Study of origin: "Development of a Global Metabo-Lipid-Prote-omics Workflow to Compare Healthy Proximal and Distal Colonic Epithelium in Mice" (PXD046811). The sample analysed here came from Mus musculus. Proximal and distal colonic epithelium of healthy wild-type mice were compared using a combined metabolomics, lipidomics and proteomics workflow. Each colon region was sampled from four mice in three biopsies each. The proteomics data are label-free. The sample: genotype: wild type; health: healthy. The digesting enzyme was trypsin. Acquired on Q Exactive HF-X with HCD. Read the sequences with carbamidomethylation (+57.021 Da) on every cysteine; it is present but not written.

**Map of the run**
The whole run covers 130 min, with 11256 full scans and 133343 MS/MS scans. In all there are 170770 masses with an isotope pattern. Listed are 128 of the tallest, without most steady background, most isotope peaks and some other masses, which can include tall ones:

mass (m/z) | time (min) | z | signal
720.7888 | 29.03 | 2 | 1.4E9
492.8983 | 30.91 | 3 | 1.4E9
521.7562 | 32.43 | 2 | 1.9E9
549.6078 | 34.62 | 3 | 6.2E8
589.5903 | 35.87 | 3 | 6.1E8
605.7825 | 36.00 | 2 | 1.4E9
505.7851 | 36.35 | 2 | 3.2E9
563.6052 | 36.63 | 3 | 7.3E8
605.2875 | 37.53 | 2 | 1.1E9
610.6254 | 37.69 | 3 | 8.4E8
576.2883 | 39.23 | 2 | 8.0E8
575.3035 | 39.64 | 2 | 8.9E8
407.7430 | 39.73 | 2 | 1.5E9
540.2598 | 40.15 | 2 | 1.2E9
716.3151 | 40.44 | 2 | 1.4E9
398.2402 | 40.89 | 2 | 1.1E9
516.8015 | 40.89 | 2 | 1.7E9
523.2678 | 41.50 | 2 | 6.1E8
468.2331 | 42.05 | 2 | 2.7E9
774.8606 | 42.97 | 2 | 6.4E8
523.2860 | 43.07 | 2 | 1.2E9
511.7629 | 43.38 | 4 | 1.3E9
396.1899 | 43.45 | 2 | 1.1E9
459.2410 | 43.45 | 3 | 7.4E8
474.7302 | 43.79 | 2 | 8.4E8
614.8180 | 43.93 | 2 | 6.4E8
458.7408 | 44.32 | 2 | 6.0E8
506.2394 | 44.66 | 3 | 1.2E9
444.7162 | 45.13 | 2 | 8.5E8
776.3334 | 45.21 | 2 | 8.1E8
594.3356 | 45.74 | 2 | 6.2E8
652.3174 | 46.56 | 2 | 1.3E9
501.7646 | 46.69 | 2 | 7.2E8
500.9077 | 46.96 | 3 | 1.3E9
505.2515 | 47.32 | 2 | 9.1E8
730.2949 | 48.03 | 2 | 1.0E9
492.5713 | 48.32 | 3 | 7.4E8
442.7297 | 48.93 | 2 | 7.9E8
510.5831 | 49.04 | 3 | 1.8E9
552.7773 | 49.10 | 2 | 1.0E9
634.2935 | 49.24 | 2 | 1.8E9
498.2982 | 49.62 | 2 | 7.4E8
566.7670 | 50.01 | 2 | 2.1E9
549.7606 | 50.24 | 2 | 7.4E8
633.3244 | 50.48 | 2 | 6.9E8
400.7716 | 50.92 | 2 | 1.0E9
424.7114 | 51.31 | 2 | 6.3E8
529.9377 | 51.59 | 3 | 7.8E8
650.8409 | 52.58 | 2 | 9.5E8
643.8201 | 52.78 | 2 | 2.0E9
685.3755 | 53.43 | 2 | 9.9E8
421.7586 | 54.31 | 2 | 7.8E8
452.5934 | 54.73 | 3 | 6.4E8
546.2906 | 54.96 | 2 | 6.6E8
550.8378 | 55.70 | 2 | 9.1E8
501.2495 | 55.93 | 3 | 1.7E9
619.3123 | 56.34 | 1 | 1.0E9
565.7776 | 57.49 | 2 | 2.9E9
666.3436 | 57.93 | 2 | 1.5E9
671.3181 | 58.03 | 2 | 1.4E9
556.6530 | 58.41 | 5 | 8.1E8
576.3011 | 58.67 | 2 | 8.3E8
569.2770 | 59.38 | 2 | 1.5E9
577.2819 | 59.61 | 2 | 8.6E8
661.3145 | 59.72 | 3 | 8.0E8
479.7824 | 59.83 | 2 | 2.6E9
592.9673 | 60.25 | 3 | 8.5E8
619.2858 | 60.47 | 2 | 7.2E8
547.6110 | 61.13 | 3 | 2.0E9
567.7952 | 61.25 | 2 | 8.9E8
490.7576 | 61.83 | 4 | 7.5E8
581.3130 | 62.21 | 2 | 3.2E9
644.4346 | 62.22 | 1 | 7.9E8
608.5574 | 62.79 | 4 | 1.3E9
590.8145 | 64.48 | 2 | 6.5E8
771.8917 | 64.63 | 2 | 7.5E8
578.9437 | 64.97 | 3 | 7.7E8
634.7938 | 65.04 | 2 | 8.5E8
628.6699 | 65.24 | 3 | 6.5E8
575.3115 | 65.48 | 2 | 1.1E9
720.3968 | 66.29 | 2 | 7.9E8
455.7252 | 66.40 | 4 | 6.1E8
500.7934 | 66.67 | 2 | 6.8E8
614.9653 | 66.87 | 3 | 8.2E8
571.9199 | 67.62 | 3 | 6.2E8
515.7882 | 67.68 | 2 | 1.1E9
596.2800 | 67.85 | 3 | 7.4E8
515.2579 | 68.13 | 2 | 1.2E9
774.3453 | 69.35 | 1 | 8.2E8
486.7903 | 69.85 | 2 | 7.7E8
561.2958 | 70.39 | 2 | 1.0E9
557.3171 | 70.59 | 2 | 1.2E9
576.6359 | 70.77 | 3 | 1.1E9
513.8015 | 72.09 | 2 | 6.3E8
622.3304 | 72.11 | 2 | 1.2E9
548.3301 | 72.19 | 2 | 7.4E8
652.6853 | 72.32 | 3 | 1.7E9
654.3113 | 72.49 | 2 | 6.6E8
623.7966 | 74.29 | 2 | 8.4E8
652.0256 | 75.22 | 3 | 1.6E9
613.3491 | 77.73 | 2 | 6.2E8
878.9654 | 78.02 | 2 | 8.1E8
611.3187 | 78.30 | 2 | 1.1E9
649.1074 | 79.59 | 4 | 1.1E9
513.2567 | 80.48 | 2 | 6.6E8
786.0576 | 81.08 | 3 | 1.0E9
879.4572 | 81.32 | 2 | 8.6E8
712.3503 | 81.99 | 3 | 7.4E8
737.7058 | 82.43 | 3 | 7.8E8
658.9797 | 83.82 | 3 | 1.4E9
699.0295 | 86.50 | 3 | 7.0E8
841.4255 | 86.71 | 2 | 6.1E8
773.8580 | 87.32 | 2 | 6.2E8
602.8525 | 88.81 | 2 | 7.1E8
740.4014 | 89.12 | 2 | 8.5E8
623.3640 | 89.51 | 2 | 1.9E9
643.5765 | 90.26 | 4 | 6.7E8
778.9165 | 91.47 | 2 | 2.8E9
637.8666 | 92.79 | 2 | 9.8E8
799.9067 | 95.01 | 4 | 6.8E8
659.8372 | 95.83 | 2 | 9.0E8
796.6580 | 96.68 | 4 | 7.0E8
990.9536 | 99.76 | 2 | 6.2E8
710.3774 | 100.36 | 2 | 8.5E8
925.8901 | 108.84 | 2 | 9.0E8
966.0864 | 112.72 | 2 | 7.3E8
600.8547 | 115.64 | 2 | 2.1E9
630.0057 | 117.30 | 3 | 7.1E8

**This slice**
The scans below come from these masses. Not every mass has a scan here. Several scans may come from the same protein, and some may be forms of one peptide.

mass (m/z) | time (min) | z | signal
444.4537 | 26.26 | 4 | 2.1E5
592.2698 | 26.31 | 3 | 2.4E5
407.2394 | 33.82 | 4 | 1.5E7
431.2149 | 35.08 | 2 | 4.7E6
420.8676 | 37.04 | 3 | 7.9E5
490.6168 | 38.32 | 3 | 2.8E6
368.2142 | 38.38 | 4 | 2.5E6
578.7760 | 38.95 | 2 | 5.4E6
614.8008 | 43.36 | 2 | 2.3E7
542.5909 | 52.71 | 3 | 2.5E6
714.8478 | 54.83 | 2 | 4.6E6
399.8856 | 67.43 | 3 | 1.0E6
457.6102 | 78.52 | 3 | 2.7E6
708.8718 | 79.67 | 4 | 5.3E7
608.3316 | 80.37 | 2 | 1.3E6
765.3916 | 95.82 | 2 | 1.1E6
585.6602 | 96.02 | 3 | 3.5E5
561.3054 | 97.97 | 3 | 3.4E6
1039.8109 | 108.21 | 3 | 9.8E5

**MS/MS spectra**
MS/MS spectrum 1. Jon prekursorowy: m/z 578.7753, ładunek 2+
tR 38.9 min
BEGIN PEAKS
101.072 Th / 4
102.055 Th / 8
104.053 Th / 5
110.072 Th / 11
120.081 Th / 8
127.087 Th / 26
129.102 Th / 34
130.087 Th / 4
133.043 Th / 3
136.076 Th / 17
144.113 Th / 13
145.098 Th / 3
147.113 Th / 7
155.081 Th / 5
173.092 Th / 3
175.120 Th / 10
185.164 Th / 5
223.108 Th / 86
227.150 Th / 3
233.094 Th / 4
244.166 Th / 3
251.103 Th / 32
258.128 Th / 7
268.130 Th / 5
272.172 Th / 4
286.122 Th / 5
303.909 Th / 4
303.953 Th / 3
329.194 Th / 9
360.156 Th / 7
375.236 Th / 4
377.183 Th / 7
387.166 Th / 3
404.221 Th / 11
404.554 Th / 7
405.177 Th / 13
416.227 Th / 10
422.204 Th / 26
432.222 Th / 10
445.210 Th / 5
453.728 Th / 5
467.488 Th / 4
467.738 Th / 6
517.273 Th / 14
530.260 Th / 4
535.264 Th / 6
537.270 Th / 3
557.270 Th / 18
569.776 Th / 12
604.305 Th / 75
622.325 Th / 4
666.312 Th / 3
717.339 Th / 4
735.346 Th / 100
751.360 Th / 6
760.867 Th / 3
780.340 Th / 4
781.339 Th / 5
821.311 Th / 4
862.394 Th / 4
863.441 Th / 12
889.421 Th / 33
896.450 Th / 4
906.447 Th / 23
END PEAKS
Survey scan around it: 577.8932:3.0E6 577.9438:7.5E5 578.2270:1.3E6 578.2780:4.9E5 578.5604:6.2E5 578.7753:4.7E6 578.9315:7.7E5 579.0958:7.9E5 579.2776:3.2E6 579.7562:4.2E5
Leading candidate: SYK(+43.01)MSTSGPR, probability 0.90
From: Keratin, type II cytoskeletal 8 (Krt8, P11679) (or a close relative)
Matched peaks:
  175.120 y1
  272.172 y2
  329.194 y3
  416.227 y4
  517.273 y5
  604.305 y6
  735.346 y7
  906.447 y8
  453.728 y8++
  535.264 y9++
  251.103 b2
  422.204 b3
  717.339 y7-H2O
  889.421 y8-NH3
  445.210 y8-NH3++
  233.094 b2-H2O
  405.177 b3-NH3
  223.108 a2
  569.776 prec-H2O++
  127.087 int. GP-CO
  155.081 int. GP
  104.053 immonium M
  136.076 immonium Y

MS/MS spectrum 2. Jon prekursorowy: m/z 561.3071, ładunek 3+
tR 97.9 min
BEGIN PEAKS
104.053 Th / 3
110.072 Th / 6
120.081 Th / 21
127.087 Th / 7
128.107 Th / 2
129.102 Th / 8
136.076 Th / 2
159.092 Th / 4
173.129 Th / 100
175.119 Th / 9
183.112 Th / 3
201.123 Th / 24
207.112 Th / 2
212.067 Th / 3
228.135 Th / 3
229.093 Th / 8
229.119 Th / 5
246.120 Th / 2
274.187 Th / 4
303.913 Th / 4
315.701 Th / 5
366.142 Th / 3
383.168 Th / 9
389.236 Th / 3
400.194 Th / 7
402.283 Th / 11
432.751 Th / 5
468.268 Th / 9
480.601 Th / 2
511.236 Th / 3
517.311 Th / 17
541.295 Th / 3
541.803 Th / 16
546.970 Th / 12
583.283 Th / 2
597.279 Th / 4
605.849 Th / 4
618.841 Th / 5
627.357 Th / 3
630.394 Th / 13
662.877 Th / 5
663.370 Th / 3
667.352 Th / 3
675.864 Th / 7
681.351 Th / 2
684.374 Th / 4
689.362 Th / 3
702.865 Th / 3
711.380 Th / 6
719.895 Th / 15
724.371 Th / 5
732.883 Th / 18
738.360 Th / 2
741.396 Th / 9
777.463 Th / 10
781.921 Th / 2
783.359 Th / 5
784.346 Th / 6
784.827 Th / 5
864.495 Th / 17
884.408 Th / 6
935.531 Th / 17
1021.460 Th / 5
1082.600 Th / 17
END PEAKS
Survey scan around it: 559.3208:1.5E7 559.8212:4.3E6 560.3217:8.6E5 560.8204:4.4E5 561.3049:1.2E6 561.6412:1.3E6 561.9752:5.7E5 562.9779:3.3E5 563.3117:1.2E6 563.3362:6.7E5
Leading candidate: SLNNK(+43.01)FASFIDKVR, probability 0.90
From: Keratin, type II cytoskeletal 8 (Krt8, P11679) (or a close relative)
Matched peaks:
  175.119 y1
  274.187 y2
  402.283 y3
  517.311 y4
  630.394 y5
  315.701 y5++
  777.463 y6
  389.236 y6++
  864.495 y7
  432.751 y7++
  935.531 y8
  468.268 y8++
  1082.600 y9
  541.803 y9++
  627.357 y10++
  684.374 y11++
  741.396 y12++
  201.123 b2
  618.841 y10-NH3++
  675.864 y11-NH3++
  732.883 y12-NH3++
  183.112 b2-H2O
  583.283 b5-NH3
  173.129 a2
  228.135 int. LN
  229.093 int. NN
  229.119 int. ID
  400.194 int. NNK(+43.01)
  120.081 immonium F

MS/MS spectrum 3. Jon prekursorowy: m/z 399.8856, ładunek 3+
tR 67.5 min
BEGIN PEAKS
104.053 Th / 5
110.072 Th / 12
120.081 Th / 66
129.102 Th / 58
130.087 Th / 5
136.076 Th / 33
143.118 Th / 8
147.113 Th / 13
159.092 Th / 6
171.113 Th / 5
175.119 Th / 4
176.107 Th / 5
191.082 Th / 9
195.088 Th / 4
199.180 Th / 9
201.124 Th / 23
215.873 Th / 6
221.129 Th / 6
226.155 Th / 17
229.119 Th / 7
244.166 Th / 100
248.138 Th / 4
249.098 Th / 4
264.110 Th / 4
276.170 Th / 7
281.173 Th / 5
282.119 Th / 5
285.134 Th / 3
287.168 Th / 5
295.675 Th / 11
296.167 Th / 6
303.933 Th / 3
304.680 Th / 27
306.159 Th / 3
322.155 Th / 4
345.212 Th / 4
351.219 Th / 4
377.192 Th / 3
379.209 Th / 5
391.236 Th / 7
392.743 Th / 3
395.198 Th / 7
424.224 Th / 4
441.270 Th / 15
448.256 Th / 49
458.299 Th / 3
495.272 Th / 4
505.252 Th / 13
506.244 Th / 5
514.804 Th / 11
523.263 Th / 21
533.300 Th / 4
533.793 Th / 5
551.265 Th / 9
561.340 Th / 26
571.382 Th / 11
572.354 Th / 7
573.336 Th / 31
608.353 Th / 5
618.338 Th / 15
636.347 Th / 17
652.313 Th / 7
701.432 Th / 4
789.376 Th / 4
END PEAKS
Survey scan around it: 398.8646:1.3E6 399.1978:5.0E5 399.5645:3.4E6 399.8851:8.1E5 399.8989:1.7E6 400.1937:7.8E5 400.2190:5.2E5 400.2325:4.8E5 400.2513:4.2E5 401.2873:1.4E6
Leading candidate: YWFKPSITR, probability 0.65; alternatively GHSLPQSVFPK as its M+1 isotope, probability 0.15
The evidence is split between these peptides.
From: Tensin-4 (Tns4, Q8BZ33), if the peptide is right
Matched peaks (top candidate):
  175.119 y1
  276.170 y2
  573.336 y5
  701.432 y6
  351.219 y6++
  322.155 a2
  120.081 immonium F
  136.076 immonium Y
  159.092 immonium W
Another precursor seems to contribute: LQHGSILGFPK (3+), giving y1 147.113, y2 244.166, b3 379.209, y3 391.236, y4 448.256, b5 523.263, y5 561.340, b6 636.347

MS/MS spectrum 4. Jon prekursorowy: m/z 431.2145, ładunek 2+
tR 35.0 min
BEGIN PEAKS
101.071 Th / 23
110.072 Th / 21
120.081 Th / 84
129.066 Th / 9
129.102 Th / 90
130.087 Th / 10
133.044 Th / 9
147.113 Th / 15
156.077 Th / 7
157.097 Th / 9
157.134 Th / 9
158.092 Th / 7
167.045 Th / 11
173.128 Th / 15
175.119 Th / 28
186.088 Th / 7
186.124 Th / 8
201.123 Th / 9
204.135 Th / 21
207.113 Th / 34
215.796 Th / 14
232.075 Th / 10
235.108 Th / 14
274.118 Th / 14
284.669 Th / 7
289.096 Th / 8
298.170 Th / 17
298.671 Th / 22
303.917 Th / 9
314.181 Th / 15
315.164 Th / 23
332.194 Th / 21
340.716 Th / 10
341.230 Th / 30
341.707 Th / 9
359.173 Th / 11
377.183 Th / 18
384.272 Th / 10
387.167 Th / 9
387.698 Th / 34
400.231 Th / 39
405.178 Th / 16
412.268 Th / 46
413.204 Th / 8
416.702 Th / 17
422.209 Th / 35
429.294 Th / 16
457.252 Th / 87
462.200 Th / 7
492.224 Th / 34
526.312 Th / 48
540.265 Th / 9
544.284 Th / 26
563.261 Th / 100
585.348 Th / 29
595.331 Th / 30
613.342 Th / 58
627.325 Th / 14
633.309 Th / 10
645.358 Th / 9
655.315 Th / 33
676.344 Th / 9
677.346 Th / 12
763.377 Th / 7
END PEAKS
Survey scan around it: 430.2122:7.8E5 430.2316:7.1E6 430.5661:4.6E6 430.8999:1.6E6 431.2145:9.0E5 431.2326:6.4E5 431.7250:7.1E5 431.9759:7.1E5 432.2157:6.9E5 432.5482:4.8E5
Leading candidate: SFT(-18.01)SGPGAR, probability 0.90
From: Keratin, type II cytoskeletal 8 (Krt8, P11679) (or a close relative)
Matched peaks:
  175.119 y1
  400.231 y4
  457.252 y5
  544.284 y6
  627.325 y7
  387.698 y8++
  235.108 b2
  405.178 b4
  462.200 b5
  158.092 y1-NH3
  387.167 b4-H2O
  207.113 a2
  377.183 a4
  422.209 prec-H2O++
  120.081 immonium F

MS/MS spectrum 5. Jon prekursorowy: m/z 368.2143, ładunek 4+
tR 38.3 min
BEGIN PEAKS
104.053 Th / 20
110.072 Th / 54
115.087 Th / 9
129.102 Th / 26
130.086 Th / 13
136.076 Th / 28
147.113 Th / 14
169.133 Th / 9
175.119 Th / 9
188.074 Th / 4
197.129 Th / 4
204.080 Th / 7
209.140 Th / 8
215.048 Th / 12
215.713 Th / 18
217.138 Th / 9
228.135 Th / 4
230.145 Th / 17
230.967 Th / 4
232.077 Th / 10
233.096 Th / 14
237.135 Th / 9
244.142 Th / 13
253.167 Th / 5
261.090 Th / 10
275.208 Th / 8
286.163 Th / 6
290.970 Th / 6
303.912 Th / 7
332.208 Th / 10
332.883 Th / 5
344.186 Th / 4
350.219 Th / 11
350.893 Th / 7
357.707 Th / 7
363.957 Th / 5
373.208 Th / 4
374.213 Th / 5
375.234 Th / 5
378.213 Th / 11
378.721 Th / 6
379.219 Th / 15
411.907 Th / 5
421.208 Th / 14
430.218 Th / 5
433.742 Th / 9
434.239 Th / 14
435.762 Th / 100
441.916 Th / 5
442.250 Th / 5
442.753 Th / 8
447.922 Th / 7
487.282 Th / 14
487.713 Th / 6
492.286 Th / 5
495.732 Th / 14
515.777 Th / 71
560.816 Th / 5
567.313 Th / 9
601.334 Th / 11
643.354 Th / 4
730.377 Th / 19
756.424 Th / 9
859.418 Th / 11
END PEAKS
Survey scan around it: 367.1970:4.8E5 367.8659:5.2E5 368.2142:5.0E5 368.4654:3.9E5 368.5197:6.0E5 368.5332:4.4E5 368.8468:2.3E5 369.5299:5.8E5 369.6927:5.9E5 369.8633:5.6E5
Leading candidate: HVLHVQLNRPEK, probability 0.99
From: Delta(3,5)-Delta(2,4)-dienoyl-CoA isomerase, mitochondrial (Ech1, O35459)
Matched peaks:
  147.113 y1
  373.208 y3
  643.354 y5
  378.721 y6++
  442.753 y7++
  492.286 y8++
  560.816 y9++
  374.213 y9+++
  411.907 y10+++
  237.135 b2
  350.219 b3
  487.282 b4
  244.142 b4++
  357.707 b6++
  441.916 b11+++
  129.102 y1-H2O
  130.086 y1-NH3
  433.742 y7-H2O++
  434.239 y7-NH3++
  332.208 b3-H2O
  209.140 a2
  363.957 prec-NH3++++
  110.072 immonium H
  442.250 b11+++ isotope

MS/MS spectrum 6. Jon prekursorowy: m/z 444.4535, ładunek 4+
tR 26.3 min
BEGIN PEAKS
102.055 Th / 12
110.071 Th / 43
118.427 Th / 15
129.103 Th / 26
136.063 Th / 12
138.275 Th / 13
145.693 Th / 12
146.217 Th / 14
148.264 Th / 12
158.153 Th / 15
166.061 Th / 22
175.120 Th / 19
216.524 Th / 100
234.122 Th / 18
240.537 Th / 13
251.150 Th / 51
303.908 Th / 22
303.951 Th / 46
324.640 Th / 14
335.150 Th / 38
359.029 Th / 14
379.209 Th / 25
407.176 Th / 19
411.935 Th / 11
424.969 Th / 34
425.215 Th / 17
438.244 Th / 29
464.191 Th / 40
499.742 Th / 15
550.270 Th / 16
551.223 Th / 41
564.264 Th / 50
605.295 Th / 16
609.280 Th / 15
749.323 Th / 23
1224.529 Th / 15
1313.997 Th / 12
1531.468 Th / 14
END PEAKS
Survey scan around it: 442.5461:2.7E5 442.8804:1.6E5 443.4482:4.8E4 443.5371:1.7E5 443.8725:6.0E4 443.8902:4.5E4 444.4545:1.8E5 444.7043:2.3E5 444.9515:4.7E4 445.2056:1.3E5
Leading candidate: IHQPQAHEGEPSECR, probability 0.99
From: Papilin (Papln, Q9EPX2)
Matched peaks:
  175.120 y1
  335.150 y2
  464.191 y3
  551.223 y4
  324.640 y5++
  251.150 b2
  379.209 b3
  499.742 b9++
  564.264 b10++
  425.215 int. QPQA
  102.055 immonium E
  110.071 immonium H

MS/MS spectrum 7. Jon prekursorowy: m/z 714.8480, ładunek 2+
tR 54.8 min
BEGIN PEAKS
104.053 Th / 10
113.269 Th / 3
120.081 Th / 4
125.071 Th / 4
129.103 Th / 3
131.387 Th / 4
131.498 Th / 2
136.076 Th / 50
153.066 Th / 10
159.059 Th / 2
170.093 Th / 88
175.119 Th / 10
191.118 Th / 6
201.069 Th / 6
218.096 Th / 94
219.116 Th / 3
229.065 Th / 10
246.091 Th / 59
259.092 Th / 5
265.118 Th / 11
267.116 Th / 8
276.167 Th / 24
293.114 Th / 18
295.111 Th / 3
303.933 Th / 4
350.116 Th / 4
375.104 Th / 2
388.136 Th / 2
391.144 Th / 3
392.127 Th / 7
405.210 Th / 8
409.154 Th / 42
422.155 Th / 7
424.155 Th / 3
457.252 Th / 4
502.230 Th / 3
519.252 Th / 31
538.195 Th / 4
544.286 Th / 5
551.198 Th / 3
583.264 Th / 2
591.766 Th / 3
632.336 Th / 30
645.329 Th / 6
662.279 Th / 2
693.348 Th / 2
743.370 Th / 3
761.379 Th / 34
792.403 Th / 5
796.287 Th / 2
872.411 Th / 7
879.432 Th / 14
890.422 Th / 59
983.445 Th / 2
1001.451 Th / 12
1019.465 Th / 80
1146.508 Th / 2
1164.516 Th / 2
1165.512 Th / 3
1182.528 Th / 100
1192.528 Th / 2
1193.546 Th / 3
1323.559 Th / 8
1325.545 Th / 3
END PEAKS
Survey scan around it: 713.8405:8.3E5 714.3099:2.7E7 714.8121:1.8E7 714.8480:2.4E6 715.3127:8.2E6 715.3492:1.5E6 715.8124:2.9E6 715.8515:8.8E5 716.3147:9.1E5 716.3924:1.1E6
Leading candidate: no peptide assigned

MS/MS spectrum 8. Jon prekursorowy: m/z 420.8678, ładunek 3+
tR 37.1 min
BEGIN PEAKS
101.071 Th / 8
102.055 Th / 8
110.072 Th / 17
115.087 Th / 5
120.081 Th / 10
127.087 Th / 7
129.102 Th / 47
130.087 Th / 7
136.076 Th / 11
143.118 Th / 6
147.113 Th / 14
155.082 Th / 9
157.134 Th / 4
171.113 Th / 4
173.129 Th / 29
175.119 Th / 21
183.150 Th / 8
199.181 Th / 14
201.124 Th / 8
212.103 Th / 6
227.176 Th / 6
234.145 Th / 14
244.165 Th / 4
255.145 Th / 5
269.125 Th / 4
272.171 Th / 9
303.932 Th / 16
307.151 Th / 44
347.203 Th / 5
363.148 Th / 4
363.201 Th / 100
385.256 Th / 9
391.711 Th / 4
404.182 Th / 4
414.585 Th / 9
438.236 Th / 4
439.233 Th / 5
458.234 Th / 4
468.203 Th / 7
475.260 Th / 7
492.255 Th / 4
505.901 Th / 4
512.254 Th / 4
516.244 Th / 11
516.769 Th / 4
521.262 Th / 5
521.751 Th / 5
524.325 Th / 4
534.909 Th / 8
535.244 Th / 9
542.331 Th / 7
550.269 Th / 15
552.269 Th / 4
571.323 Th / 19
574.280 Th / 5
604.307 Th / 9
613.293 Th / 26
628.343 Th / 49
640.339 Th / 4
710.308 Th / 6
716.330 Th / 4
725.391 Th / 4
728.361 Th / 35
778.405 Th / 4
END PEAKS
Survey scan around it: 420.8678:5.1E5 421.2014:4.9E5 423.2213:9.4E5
Leading candidate: TGICIHETDSK, probability 0.55
From: RING finger protein unkempt homolog (Unk, Q8BL48), if the peptide is right
Matched peaks:
  147.113 y1
  234.145 y2
  716.330 y6
  129.102 y1-H2O
  130.087 y1-NH3
  244.165 a3
  102.055 immonium E
  110.072 immonium H
Another precursor seems to contribute: KVVQSLEQTAR (3+), giving y1 175.119, y3 347.203, y4 475.260, b5 542.331, y5 604.307

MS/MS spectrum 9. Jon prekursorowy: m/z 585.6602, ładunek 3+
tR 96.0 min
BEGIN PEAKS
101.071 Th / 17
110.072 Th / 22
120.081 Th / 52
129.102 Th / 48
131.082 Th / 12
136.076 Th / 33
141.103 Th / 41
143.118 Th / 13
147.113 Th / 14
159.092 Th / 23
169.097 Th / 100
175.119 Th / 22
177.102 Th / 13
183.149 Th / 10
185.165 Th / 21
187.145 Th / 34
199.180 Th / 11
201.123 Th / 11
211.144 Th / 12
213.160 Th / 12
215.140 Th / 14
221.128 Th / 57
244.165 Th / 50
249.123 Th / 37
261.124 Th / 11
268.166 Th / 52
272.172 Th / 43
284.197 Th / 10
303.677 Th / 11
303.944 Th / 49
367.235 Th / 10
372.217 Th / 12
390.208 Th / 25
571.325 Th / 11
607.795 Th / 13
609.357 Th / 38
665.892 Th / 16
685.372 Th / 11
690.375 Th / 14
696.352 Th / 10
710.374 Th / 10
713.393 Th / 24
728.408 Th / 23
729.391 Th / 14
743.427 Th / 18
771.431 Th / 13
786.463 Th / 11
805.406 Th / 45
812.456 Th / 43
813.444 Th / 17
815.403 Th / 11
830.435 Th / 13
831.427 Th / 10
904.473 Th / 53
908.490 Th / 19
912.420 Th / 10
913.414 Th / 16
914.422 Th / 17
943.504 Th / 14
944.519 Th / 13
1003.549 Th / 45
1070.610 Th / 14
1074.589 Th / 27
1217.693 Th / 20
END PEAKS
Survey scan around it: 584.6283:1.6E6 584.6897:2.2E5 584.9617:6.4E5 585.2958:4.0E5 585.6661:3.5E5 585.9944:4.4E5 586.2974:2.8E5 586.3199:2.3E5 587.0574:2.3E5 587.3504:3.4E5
Leading candidate: TKGVDEVTIVN(-17.03)ILTNR, probability 0.35
From: Annexin A2 (Anxa2, P07356), if the peptide is right
Matched peaks:
  175.119 y1
  390.208 y3
  713.393 y6
  812.456 y7
  685.372 y12++
  729.391 b7
  830.435 b8
  943.504 b9

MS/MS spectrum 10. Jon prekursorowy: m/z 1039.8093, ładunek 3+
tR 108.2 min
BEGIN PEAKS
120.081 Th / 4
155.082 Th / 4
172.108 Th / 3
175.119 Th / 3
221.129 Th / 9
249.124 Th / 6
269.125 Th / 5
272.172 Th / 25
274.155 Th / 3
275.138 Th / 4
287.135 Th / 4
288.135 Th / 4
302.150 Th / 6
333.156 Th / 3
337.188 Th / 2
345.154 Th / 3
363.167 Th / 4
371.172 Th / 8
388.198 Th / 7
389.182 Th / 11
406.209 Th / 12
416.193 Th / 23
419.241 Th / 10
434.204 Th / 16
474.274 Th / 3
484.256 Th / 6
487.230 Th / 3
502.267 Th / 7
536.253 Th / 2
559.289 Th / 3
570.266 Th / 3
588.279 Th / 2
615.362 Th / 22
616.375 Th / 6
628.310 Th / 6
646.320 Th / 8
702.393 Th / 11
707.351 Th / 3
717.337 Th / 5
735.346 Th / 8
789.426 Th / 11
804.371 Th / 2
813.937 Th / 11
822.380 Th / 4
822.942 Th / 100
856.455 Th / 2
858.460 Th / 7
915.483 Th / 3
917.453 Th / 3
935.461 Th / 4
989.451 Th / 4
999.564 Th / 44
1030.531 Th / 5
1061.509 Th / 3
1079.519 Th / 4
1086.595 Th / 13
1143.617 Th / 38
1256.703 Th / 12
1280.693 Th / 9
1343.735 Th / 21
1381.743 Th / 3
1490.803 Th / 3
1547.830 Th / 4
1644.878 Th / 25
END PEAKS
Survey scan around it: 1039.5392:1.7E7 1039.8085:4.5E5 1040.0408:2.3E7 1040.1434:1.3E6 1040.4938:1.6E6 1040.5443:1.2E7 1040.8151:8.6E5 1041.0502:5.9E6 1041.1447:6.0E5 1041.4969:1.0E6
Leading candidate: MSLGCVSGCLCPPGMVRHENKCVALER, probability 0.25; alternatively FSTFDRDQDLFVQNCAALSSGAFW(+31.99)FR, probability 0.20
The evidence is split between these peptides.
Matched peaks (top candidate):
  175.119 y1
  628.310 y10++
  389.182 b4
  287.135 y2-NH3
  858.460 y7-NH3
  371.172 b4-H2O

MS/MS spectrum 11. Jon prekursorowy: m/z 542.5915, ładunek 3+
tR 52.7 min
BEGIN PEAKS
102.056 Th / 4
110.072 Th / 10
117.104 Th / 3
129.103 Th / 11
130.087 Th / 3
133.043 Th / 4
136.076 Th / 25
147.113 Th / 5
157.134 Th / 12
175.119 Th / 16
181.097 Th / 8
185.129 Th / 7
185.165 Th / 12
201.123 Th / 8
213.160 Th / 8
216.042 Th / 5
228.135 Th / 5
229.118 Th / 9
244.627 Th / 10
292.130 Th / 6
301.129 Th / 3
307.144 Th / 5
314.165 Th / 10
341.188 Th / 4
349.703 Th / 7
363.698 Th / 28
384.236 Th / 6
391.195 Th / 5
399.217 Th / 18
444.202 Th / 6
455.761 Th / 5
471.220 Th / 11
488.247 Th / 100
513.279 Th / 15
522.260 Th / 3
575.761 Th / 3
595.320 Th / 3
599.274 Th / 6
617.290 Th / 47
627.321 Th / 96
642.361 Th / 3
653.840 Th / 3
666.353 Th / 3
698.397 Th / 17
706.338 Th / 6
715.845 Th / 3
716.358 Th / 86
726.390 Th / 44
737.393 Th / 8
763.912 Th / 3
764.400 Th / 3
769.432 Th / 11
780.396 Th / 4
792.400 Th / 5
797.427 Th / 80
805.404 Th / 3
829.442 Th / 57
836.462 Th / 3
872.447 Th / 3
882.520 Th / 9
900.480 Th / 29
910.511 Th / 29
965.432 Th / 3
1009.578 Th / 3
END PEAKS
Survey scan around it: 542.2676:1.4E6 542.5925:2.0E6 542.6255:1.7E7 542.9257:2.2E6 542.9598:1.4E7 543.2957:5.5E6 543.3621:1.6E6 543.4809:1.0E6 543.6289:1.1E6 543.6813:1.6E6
Leading candidate: YQALGQCVYVHCK, probability 0.90
From: Phosphatidylglycerophosphatase and protein-tyrosine phosphatase 1 (Ptpmt1, Q66GT5)
Matched peaks:
  147.113 y1
  307.144 y2
  444.202 y3
  706.338 y5
  805.404 y6
  965.432 y7
  575.761 y9++
  292.130 b2
  129.103 y1-H2O
  130.087 y1-NH3
  110.072 immonium H
  133.043 immonium C(cam)
  136.076 immonium Y
Another precursor seems to contribute: RVGAENVAIVEPSER (3+), giving y1 175.119, b4 384.236, y3 391.195, y4 488.247, b5 513.279, y5 617.290, b6 627.321, y6 716.358, b7 726.390, b8 797.427, y7 829.442, y8 900.480, b9 910.511, b10 1009.578

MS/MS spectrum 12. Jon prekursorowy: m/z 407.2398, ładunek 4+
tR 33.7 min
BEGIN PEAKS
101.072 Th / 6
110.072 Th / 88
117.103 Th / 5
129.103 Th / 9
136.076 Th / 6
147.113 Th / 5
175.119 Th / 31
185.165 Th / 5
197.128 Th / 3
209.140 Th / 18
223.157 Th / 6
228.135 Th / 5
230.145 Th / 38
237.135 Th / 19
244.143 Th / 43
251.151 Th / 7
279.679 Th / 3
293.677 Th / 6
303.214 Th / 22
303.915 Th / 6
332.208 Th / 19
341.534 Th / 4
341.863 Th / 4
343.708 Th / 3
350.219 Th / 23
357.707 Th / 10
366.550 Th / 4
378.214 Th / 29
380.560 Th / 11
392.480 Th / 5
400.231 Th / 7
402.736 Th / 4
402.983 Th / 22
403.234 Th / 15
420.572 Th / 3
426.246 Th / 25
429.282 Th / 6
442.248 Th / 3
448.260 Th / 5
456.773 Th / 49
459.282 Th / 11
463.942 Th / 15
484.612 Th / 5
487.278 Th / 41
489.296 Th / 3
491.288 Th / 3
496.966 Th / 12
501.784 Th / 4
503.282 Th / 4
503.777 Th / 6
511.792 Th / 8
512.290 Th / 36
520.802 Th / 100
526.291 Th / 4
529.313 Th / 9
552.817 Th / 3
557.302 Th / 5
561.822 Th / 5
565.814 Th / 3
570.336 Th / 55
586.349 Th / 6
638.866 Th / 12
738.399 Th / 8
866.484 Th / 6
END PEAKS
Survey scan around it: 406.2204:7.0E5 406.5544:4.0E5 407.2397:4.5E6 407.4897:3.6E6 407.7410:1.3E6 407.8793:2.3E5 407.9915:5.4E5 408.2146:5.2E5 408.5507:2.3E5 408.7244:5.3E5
Compared with scan 5, this peptide measures about 156.10 Da heavier. Recurring here: that scan's b2, b3, b4, b4++ and b6++. Moved by the same mass, divided by the ion's charge: scan 5's y1 to 303.214 (y2 here), y3 to 529.313 (y4 here), y6++ to 456.773 (y7++ here), y7++ to 520.802 (y8++ here), y8++ to 570.336 (y9++ here).
Leading candidate: HVLHVQLNRPEKR, probability 0.99
From: Delta(3,5)-Delta(2,4)-dienoyl-CoA isomerase, mitochondrial (Ech1, O35459)
Matched peaks:
  175.119 y1
  303.214 y2
  529.313 y4
  400.231 y6++
  456.773 y7++
  520.802 y8++
  570.336 y9++
  380.560 y9+++
  638.866 y10++
  426.246 y10+++
  463.942 y11+++
  496.966 y12+++
  237.135 b2
  350.219 b3
  487.278 b4
  244.143 b4++
  586.349 b5
  293.677 b5++
  357.707 b6++
  366.550 b9+++
  484.612 b12+++
  448.260 y7-NH3++
  511.792 y8-H2O++
  561.822 y9-NH3++
  332.208 b3-H2O
  209.140 a2
  459.282 a4
  402.736 prec-H2O++++
  402.983 prec-NH3++++
  223.157 int. LH-CO
  228.135 int. VQ
  251.151 int. LH
  101.072 immonium Q
  110.072 immonium H
  403.234 prec-NH3++++ isotope

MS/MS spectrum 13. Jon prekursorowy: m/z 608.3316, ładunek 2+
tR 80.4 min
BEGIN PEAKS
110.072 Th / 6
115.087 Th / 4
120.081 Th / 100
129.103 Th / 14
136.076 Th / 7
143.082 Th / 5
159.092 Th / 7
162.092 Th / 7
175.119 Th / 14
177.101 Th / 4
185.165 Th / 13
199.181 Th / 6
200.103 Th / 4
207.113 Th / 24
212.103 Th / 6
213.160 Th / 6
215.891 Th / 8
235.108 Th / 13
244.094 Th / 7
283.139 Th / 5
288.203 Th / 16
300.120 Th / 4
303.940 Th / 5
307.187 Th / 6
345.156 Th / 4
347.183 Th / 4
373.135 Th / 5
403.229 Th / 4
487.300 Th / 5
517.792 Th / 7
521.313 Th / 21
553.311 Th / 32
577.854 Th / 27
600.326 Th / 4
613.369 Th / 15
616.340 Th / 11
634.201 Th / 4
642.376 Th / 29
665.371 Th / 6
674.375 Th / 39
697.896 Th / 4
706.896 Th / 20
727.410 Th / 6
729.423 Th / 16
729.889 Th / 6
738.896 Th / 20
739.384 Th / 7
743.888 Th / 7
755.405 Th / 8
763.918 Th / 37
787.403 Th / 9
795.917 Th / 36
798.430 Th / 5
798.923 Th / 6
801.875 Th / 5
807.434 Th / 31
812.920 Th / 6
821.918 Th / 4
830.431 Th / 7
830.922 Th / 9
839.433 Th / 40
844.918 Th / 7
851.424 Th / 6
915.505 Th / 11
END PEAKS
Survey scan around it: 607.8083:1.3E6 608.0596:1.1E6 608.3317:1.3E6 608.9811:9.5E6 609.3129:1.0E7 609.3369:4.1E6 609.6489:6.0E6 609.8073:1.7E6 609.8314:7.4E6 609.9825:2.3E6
Leading candidate: AASAWLEAGLAR, probability 0.90
From: Phosphatidylglycerophosphatase and protein-tyrosine phosphatase 1 (Ptpmt1, Q66GT5)
Matched peaks:
  175.119 y1
  487.300 y5
  616.340 y6
  729.423 y7
  915.505 y8
  143.082 b2
  600.326 b6
  212.103 b3-H2O
  283.139 b4-H2O
  115.087 a2
  159.092 immonium W

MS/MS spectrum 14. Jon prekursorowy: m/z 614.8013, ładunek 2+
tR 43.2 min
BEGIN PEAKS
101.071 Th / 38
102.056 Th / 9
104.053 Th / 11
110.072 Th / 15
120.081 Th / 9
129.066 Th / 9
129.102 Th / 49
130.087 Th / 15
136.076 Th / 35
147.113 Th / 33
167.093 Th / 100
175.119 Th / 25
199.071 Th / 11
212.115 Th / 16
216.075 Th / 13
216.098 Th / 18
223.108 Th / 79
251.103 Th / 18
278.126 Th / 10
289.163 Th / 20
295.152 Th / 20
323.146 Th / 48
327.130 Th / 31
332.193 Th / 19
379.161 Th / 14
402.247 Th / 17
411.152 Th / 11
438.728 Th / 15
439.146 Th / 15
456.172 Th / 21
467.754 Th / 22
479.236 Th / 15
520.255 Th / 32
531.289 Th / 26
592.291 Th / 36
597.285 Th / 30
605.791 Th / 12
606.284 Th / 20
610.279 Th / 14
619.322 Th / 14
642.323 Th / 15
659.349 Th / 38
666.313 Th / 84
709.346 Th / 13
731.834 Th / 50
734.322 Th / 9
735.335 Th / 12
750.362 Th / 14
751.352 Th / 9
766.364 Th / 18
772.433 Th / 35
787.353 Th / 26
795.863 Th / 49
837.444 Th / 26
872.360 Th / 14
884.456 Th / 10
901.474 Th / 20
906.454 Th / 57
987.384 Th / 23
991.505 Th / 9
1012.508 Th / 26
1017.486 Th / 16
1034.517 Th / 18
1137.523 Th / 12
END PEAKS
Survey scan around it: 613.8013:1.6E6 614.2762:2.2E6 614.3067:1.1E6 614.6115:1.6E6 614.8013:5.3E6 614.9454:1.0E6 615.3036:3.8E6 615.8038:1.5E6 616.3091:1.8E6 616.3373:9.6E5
Leading candidate: TNQEPQEINR, probability 0.98
From: a variant or close relative of Annexin A2 (Anxa2, P07356)
Matched peaks:
  175.119 y1
  289.163 y2
  402.247 y3
  531.289 y4
  659.349 y5
  216.098 b2
  642.323 y5-NH3
  199.071 b2-NH3
  327.130 b3-NH3
  456.172 b4-NH3
  605.791 prec-H2O++
  606.284 prec-NH3++
  101.071 immonium Q
  102.056 immonium E

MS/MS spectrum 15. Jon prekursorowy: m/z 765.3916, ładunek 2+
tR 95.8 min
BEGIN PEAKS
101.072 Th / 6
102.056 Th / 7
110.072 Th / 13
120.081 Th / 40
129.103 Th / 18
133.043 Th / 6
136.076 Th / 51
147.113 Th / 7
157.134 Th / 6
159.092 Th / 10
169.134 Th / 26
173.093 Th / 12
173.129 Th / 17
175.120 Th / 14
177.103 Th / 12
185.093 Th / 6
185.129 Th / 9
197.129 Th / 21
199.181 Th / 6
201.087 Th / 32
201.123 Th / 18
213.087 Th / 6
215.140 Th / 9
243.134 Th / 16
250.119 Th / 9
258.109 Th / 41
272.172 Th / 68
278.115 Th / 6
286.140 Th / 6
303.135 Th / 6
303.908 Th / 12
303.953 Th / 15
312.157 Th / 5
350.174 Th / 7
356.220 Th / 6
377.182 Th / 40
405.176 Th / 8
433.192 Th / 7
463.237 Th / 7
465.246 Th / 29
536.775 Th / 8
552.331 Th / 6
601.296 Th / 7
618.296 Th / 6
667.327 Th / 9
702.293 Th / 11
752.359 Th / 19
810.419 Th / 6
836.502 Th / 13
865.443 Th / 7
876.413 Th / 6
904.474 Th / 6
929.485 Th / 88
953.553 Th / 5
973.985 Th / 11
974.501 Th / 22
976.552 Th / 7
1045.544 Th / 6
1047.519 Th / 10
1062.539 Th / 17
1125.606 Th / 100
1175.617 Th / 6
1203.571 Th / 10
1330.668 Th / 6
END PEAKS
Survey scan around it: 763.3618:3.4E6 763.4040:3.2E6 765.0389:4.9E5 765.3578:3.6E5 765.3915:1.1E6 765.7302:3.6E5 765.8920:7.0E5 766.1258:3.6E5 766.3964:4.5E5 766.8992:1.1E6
Leading candidate: AEGFPVPTIEWQR, probability 0.99
From: Papilin (Papln, Q9EPX2)
Matched peaks:
  175.120 y1
  618.296 y4
  929.485 y7
  465.246 y7++
  1125.606 y9
  201.087 b2
  258.109 b3
  405.176 b4
  601.296 b6
  173.093 a2
  377.182 a4
  101.072 immonium Q
  102.056 immonium E
  120.081 immonium F
  159.092 immonium W

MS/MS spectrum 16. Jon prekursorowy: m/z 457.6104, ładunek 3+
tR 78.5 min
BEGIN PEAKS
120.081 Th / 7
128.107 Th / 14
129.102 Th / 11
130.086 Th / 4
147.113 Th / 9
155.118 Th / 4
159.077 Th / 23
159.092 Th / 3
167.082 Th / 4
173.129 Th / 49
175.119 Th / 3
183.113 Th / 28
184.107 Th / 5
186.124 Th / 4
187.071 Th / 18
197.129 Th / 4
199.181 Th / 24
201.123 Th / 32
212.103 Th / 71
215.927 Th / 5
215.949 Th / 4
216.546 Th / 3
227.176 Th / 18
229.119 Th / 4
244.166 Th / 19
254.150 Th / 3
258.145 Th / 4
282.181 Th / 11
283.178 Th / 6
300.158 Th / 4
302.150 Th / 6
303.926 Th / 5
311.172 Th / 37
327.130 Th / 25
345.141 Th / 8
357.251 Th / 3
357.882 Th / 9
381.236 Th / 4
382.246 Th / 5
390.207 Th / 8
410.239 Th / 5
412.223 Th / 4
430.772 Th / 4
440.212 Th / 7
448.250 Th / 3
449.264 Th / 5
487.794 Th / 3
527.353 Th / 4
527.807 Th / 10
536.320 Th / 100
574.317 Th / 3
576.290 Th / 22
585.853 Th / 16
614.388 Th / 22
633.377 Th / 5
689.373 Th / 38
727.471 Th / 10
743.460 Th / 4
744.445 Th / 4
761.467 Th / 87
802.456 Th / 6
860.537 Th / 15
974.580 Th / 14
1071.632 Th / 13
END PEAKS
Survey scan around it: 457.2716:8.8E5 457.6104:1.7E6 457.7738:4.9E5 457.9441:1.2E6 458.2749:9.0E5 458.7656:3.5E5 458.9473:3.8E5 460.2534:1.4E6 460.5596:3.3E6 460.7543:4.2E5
Leading candidate: VTVPNVPIRFTK, probability 0.99
From: Adiponectin (Adipoq, Q60994)
Matched peaks:
  147.113 y1
  761.467 y6
  381.236 y6++
  860.537 y7
  430.772 y7++
  974.580 y8
  487.794 y8++
  1071.632 y9
  536.320 y9++
  357.882 y9+++
  585.853 y10++
  201.123 b2
  129.102 y1-H2O
  130.086 y1-NH3
  743.460 y6-H2O
  744.445 y6-NH3
  527.807 y9-NH3++
  183.113 b2-H2O
  282.181 b3-H2O
  173.129 a2
  184.107 int. PN-CO
  197.129 int. VP
  212.103 int. PN
  311.172 int. VPN
  410.239 int. VPNV
  120.081 immonium F

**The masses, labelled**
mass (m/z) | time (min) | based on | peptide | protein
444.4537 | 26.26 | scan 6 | IHQPQAHEGEPSECR | Papln
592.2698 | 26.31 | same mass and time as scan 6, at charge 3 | IHQPQAHEGEPSECR | Papln
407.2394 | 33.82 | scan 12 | HVLHVQLNRPEKR | Ech1
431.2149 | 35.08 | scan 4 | SFT(-18.01)SGPGAR | Krt8 (or a close relative)
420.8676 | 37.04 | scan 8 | TGICIHETDSK (uncertain) | Unk, if the peptide is right
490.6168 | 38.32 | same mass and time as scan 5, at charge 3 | HVLHVQLNRPEK | Ech1
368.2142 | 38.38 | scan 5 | HVLHVQLNRPEK | Ech1
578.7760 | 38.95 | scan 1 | SYK(+43.01)MSTSGPR | Krt8 (or a close relative)
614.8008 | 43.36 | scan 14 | TNQEPQEINR | a variant or close relative of Anxa2
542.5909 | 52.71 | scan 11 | YQALGQCVYVHCK | Ptpmt1
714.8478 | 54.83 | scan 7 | not assigned | -
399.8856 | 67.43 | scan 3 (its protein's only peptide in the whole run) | YWFKPSITR (uncertain) | Tns4, if the peptide is right (rests on one peptide)
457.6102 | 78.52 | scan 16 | VTVPNVPIRFTK | Adipoq
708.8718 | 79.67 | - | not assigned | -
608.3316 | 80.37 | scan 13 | AASAWLEAGLAR | Ptpmt1
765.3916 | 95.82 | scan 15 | AEGFPVPTIEWQR | Papln
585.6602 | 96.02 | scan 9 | TKGVDEVTIVN(-17.03)ILTNR (only a guess) | Anxa2, if the peptide is right
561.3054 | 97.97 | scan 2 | SLNNK(+43.01)FASFIDKVR | Krt8 (or a close relative)
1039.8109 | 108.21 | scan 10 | MSLGCVSGCLCPPGMVRHENKCVALER (only a guess) | -

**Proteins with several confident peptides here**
- Scans 1, 2 and 4: 3 peptides of Keratin, type II cytoskeletal 8 (Krt8, P11679). These scans cover residues 9-18, 24-32 and 103-116 of its 490 residues.
- Scans 5 and 12: 2 peptides of Delta(3,5)-Delta(2,4)-dienoyl-CoA isomerase, mitochondrial (Ech1, O35459). These scans cover residues 65-77 of its 327 residues.
- Scans 6 and 15: 2 peptides of Papilin (Papln, Q9EPX2). These scans cover residues 702-716 and 1067-1079 of its 1280 residues.
- Scans 11 and 13: 2 peptides of Phosphatidylglycerophosphatase and protein-tyrosine phosphatase 1 (Ptpmt1, Q66GT5). These scans cover residues 2-13 and 121-133 of its 193 residues.